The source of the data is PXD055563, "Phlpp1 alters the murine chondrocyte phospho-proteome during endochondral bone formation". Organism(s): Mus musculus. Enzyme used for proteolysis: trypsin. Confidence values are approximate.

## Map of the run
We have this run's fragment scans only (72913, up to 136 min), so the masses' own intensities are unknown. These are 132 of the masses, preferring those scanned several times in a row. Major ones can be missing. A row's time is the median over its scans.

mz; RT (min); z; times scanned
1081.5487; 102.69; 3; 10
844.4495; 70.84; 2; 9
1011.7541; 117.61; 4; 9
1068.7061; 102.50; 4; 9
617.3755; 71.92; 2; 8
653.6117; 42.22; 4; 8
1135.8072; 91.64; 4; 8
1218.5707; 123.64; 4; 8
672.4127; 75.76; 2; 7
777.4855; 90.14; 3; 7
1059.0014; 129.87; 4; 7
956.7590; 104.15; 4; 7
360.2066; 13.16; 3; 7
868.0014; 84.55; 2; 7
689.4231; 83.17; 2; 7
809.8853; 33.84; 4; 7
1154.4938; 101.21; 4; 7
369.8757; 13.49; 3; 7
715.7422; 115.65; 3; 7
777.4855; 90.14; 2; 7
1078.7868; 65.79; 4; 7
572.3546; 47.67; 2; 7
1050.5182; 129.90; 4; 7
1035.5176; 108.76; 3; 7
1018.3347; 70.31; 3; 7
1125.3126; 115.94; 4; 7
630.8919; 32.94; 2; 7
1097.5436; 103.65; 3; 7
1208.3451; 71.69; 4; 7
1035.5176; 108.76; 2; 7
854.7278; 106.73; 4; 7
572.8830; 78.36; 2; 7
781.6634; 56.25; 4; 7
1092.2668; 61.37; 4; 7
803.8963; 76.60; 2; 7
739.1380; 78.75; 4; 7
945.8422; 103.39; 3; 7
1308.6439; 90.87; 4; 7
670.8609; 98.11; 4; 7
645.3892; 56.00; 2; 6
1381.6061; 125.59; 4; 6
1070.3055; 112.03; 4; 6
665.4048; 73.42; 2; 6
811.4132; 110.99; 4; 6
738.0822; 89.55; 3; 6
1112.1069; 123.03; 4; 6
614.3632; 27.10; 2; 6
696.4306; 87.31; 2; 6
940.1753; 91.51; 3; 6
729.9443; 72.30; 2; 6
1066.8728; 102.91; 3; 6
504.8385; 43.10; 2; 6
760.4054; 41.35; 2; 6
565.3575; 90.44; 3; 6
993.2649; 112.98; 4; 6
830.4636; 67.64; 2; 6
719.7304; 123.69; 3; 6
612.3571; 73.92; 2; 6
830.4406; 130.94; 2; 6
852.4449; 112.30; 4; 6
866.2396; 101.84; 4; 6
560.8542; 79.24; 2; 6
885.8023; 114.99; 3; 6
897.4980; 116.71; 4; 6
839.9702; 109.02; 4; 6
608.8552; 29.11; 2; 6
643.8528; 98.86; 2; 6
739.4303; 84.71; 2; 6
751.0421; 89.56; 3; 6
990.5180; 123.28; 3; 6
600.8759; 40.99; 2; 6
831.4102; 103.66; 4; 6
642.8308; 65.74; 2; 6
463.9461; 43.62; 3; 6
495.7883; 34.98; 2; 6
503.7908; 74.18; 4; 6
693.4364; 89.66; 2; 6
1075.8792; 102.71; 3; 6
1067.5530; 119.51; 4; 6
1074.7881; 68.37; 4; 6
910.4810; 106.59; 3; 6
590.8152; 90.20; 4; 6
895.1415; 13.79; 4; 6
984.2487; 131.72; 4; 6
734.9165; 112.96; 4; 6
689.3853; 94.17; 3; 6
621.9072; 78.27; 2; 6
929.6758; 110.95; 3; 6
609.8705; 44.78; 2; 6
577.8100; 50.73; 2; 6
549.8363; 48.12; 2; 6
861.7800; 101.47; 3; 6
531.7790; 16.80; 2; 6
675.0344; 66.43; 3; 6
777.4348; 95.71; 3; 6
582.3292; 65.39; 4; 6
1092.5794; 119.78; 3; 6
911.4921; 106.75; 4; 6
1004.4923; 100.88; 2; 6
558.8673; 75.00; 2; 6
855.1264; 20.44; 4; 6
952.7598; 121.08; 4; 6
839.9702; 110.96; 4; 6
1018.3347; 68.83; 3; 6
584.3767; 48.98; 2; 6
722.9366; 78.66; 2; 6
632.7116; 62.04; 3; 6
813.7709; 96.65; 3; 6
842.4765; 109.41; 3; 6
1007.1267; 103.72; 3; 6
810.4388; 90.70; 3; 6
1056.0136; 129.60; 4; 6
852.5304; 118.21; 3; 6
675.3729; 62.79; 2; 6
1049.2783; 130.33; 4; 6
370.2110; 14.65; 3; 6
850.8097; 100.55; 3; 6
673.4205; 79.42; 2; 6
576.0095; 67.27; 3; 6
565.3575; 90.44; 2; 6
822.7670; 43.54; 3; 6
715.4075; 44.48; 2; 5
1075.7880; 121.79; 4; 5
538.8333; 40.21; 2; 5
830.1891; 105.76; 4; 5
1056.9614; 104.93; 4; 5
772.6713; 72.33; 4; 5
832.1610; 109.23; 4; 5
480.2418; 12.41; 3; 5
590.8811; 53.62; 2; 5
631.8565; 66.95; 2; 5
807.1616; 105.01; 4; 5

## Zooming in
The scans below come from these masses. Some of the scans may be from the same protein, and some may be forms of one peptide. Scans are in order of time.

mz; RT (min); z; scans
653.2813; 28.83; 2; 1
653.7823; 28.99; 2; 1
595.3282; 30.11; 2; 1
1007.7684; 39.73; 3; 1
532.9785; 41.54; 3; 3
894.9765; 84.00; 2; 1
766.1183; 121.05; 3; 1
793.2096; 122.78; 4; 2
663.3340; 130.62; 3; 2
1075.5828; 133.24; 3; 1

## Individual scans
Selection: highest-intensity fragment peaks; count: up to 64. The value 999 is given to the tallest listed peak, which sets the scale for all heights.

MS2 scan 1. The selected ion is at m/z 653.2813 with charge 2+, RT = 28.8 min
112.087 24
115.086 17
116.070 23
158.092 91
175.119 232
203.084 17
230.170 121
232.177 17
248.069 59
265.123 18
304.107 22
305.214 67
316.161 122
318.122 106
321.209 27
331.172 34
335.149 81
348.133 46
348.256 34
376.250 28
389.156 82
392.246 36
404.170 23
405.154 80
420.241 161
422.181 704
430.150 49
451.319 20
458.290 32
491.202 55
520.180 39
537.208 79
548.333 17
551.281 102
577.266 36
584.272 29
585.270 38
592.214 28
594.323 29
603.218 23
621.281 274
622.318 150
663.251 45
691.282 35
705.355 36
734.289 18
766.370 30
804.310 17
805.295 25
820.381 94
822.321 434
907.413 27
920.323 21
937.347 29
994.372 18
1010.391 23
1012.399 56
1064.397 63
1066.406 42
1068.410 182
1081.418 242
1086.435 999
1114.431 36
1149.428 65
What it could be:
#1 (+304.21)-DMAM(+15.99)DSC(+57.02)R | 99%
Peak identities: imm R-NH3 112.087 | y1-NH3 158.092 | y1 175.119 | whole tag 305.214 | y2-NH3 318.122 | y2 335.149 | a1 392.246 | y3-H2O 404.170 | y3-NH3 405.154 | b1 420.241 | y3 422.181 | y4-NH3 520.180 | y4 537.208 | b2 551.281 | a3 594.323 | parent-CH4SO++ 621.281 | b3 622.318 | y6-CH4SO 691.282 | b4-CH4SO 705.355 | b5-CH4SO 820.381 | y7-CH4SO 822.321 | b6-CH4SO 907.413

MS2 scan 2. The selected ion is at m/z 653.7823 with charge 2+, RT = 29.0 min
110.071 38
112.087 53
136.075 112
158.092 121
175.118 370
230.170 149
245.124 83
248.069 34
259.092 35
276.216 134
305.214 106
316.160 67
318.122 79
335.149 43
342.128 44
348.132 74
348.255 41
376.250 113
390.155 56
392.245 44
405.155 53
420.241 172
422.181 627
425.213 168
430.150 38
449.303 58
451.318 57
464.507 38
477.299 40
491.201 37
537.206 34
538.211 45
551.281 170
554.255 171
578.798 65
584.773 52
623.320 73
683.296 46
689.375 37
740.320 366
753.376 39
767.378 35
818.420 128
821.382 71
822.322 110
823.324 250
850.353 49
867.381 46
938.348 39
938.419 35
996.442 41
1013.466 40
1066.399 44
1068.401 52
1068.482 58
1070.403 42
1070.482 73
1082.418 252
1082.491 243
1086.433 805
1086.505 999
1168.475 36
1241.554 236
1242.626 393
What it could be:
#1 (+304.21)-DMAM(+15.99)DSC(+57.02)R picked at isotope +1 | 98%
Peak identities: imm R-NH3 112.087 | y1-NH3 158.092 | y1 175.118 | whole tag 305.214 | y2-NH3 318.122 | y2 335.149 | a1 392.245 | y3-NH3 405.155 | b1 420.241 | y3 422.181 | y4 537.206 | y4 isotope 538.211 | b2 551.281 | y7-CH4SO 822.322 | y7-CH4SO isotope 823.324

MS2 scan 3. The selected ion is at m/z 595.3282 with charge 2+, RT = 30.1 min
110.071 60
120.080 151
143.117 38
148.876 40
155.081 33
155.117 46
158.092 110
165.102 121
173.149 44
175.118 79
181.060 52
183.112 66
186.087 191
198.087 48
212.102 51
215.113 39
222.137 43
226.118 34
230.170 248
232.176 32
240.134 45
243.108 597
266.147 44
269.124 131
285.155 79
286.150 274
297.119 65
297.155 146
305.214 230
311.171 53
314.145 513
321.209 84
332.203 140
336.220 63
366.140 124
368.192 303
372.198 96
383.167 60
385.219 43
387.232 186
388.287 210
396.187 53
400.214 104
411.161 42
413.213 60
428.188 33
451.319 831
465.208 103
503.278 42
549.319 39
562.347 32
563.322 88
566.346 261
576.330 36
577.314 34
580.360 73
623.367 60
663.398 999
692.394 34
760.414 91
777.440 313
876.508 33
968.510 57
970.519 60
What it could be:
#1 GANAVNPDK(+304.21) | 99%
Peak identities: int AN-CO 158.092 | int AN 186.087 | int NP 212.102 | a3 215.113 | b3 243.108 | int NAV 285.155 | a4 286.150 | b4-NH3 297.119 | whole tag 305.214 | int VNP 311.171 | b4 314.145 | a5 385.219 | b5-NH3 396.187 | b5 413.213 | y1 451.319 | y2-NH3 549.319 | y2 566.346 | y3 663.398 | y4-NH3 760.414 | y4 777.440 | y5 876.508

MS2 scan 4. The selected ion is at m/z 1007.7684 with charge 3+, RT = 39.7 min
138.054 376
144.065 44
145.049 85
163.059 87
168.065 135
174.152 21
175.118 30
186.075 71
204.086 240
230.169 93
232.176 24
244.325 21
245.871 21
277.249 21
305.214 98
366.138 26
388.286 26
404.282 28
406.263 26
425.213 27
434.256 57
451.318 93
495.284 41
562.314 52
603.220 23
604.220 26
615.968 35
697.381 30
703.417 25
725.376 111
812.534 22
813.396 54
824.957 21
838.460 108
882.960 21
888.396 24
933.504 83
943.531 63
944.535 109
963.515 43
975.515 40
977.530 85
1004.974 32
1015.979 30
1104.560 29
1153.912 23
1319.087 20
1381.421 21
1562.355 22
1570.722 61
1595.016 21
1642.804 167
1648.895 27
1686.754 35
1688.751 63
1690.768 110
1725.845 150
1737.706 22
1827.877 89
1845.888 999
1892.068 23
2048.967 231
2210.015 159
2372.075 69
What it could be:
#1 (+304.21)-EQYIHEN(+1378.48)YSR | 90%
Peak identities: oxonium HexNAc fragment 138.054 | oxonium HexNAc fragment 144.065 | oxonium HexNAc-2H2O 168.065 | y1 175.118 | oxonium HexNAc-H2O 186.075 | oxonium HexNAc 204.086 | whole tag 305.214 | oxonium HexHexNAc 366.138 | a1 406.263 | y3 425.213 | b1 434.256 | b2 562.314 | Y1+++ 615.968 | a3 697.381 | b3 725.376 | b4 838.460 | b5 975.515 | b6 1104.560 | Y0 1642.804 | Y1 1845.888 | Y2 2048.967

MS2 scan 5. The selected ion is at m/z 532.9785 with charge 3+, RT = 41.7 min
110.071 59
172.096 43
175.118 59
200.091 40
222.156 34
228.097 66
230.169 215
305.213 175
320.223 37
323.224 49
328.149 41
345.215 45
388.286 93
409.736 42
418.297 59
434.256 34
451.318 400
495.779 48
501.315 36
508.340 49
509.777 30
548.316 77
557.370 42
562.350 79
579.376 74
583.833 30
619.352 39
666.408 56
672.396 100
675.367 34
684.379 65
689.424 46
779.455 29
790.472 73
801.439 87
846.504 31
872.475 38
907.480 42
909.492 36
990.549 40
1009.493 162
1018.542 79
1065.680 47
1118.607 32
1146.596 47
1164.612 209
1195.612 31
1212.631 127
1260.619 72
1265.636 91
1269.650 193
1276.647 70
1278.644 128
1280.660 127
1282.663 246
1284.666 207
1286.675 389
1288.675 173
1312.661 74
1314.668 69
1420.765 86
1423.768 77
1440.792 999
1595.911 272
What it could be:
#1 (+304.21)-LRDEAEQK(+304.21) | 99%
Peak identities: whole tag 305.213 | b3++ 345.215 | b4++ 409.736 | b1 418.297 | y1 451.318 | b6++ 509.777 | b2-NH3 557.370 | y2-NH3 562.350 | y2 579.376 | b3-NH3 672.396 | b3 689.424 | y4 779.455 | b4-NH3 801.439 | b5-NH3 872.475 | a6 990.549 | b6 1018.542 | a7 1118.607 | b7 1146.596

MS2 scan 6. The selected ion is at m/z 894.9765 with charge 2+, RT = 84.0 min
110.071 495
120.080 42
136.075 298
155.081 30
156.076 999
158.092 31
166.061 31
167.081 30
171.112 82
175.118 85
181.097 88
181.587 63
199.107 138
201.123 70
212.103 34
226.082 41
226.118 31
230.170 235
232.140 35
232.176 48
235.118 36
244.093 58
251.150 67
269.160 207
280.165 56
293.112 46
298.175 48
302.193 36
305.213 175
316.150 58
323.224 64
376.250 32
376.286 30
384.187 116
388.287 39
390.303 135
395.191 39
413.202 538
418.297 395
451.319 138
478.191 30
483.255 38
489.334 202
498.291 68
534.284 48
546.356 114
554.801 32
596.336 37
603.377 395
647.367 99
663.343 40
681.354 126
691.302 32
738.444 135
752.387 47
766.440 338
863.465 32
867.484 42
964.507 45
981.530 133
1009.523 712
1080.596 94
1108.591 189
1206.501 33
What it could be:
#1 (+304.21)-LAGGYENVPTVDIH | 99%
Peak identities: imm H 110.071 | imm Y 136.075 | y1 156.076 | int PT-CO 171.112 | int PT-H2O 181.097 | int PT 199.107 | int TV 201.123 | int EN-H2O 226.082 | int EN 244.093 | y2-H2O 251.150 | y2 269.160 | int VPT-H2O 280.165 | int YE 293.112 | int VPT 298.175 | whole tag 305.213 | int TVD 316.150 | y3 384.187 | a1 390.303 | int PTVD 413.202 | b1 418.297 | y4 483.255 | b2 489.334 | b3 546.356 | b4 603.377 | y6-H2O 663.343 | y6 681.354 | a5 738.444 | b5 766.440 | a7 981.530 | b7 1009.523 | a8 1080.596 | b8 1108.591

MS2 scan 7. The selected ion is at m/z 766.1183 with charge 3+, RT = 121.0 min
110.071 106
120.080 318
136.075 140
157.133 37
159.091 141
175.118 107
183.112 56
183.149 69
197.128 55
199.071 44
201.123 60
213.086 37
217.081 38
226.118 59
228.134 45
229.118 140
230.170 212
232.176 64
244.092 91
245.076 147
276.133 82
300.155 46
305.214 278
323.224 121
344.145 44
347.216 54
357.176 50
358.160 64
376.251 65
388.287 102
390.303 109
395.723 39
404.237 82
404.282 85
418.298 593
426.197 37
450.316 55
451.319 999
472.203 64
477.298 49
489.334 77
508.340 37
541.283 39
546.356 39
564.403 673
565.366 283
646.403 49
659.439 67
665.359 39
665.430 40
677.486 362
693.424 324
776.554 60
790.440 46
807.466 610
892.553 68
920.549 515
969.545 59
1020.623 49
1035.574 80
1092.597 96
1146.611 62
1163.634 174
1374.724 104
What it could be:
#1 (+304.21)-IFQNLN(+0.98)GALDEVILK(+304.21) | 99%
Peak identities: imm F 120.080 | int LN(+0.98)-CO 201.123 | int DE-CO 217.081 | int NL 228.134 | int LN(+0.98) 229.118 | int N(+0.98)GA 244.092 | int DE 245.076 | int FQ 276.133 | int ALD 300.155 | whole tag 305.214 | int DEV 344.145 | int LN(+0.98)GA 357.176 | int LDE 358.160 | a1 390.303 | b1 418.298 | y1 451.319 | y2 564.403 | b2 565.366 | a3 665.430 | y3 677.486 | b3 693.424 | y4 776.554 | b4-NH3 790.440 | b4 807.466 | a5 892.553 | b5 920.549 | y6 1020.623 | b6 1035.574 | b7 1092.597 | b8-NH3 1146.611 | b8 1163.634 | b10-NH3 1374.724

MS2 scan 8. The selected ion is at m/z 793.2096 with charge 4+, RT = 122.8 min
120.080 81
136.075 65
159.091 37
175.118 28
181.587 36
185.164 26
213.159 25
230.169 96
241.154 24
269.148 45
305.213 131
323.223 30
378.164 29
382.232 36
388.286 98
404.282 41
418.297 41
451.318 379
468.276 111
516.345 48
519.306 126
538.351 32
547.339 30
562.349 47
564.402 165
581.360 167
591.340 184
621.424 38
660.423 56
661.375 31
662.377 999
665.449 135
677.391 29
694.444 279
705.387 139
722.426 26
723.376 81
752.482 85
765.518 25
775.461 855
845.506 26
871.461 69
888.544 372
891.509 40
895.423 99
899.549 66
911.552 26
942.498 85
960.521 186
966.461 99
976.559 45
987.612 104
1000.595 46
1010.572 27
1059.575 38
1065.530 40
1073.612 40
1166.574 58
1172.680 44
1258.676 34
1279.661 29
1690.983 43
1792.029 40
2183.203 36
What it could be:
#1 (+304.21)-GSAAAIIVYDITK(+304.21)EETFSTLK(+304.21) | 99%
Peak identities: imm F 120.080 | imm Y 136.075 | int IV-CO 185.164 | int IV 213.159 | whole tag 305.213 | int VYD 378.164 | y1 451.318 | int K(+304.21)E 562.349 | y2 564.402 | b4 591.340 | b5 662.377 | y3 665.449 | y4 752.482 | b6 775.461 | b7 888.544 | y5 899.549 | b8 987.612 | y6 1000.595 | y12++ 1010.572 | y8 1258.676 | y9 1690.983 | y10 1792.029 | y13 2183.203

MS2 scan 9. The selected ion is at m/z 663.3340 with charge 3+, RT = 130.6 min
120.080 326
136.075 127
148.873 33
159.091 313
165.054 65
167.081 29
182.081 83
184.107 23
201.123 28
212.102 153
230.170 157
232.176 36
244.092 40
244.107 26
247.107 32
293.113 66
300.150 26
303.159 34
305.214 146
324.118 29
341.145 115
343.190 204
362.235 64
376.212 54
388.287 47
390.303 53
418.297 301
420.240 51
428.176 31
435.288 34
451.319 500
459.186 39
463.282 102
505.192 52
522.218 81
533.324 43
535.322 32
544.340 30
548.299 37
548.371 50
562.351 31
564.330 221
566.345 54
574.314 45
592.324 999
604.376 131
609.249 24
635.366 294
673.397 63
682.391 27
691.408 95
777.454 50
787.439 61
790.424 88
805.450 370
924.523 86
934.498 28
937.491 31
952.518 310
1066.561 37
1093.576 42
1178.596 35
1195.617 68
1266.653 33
What it could be:
#1 (+304.21)-LWSNFWGALSPNEY | 99%
Peak identities: imm F 120.080 | imm Y 136.075 | imm W 159.091 | y1 182.081 | y2-H2O 293.113 | whole tag 305.214 | int PNE 341.145 | a1 390.303 | b1 418.297 | int SPNE 428.176 | y4-NH3 505.192 | y4 522.218 | b2 604.376 | y5 609.249 | b3-H2O 673.397 | b3 691.408 | a4 777.454 | b4-H2O 787.439 | b4 805.450 | a5 924.523 | b5 952.518 | b7-NH3 1178.596 | b7 1195.617 | b8 1266.653

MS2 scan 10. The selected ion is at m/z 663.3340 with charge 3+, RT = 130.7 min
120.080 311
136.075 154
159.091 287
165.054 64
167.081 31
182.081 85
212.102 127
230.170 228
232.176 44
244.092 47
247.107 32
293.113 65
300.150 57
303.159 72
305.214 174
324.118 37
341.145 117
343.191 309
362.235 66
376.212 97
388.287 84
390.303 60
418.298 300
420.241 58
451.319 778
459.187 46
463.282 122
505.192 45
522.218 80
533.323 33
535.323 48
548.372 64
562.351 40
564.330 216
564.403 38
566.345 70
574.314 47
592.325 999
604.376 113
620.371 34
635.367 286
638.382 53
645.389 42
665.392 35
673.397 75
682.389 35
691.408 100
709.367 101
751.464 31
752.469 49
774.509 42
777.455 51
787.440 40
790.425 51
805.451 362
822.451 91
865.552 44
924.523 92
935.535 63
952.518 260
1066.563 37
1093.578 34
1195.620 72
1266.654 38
The same precursor as scan 9 and at about the same time. Shared peaks include that scan's b2, b3, b4, b5, b7, b8, y1 and y4.
What it could be:
#1 (+304.21)-LWSNFWGALSPNEY | 99%
Peak identities: imm F 120.080 | imm Y 136.075 | imm W 159.091 | y1 182.081 | y2-H2O 293.113 | whole tag 305.214 | int PNE 341.145 | a1 390.303 | b1 418.298 | y4-NH3 505.192 | y4 522.218 | b2 604.376 | b3-H2O 673.397 | b3 691.408 | a4 777.455 | b4-H2O 787.440 | b4 805.451 | a5 924.523 | b5 952.518 | b7 1195.620 | b8 1266.654

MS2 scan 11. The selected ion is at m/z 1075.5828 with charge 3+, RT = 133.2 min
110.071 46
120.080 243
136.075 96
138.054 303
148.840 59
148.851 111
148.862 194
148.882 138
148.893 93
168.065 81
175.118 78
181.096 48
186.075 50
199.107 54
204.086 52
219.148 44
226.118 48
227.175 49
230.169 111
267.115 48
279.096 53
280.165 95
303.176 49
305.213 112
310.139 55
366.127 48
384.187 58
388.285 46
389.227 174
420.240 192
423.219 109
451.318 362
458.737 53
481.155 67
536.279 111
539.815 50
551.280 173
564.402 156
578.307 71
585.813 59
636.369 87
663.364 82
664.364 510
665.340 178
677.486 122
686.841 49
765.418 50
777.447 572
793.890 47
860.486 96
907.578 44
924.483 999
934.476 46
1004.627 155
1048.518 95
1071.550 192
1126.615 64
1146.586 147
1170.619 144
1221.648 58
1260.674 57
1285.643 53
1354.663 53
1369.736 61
What it could be:
#1 (+304.21)-DMIIM(+15.99)FVDSYDVILASSPTELLK(+304.21) | 99%
Peak identities: imm F 120.080 | imm Y 136.075 | int PT-H2O 181.096 | int PT 199.107 | int II 227.175 | int YD 279.096 | whole tag 305.213 | int DSY 366.127 | b1 420.240 | y1 451.318 | int DSYD 481.155 | b2 551.280 | y2 564.402 | a3 636.369 | b3 664.364 | y3 677.486 | b4 777.447 | b5-CH4SO 860.486 | y5 907.578 | b5 924.483 | y6 1004.627 | b6 1071.550 | b7 1170.619 | b8-CH4SO 1221.648 | b8 1285.643 | b9-H2O 1354.663

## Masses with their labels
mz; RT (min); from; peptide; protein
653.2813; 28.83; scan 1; (+304.21)-DMAM(+15.99)DSC(+57.02)R; Plod3
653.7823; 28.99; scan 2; (+304.21)-DMAM(+15.99)DSC(+57.02)R picked at isotope +1; Plod3
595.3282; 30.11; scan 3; GANAVNPDK(+304.21); Plod3
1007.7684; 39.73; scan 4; (+304.21)-EQYIHEN(+1378.48)YSR; Plod3
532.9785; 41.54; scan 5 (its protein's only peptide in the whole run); (+304.21)-LRDEAEQK(+304.21); Cgnl1 (rests on one peptide)
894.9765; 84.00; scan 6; (+304.21)-LAGGYENVPTVDIH; Plod3
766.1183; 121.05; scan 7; (+304.21)-IFQNLN(+0.98)GALDEVILK(+304.21); Plod3
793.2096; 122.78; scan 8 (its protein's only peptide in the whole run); (+304.21)-GSAAAIIVYDITK(+304.21)EETFSTLK(+304.21); Rab22a (rests on one peptide)
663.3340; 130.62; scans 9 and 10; (+304.21)-LWSNFWGALSPNEY; Plod3
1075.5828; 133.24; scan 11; (+304.21)-DMIIM(+15.99)FVDSYDVILASSPTELLK(+304.21); Plod3

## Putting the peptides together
- Scans 1, 2, 3, 4, 6, 7, 9, 10 and 11: 7 peptides of Multifunctional procollagen lysine hydroxylase and glycosyltransferase LH3 (Plod3, Q9R0E1). These scans cover residues 33-41, 108-130, 221-235, 376-383, 427-440, 545-554 and 603-616 of its 741 residues.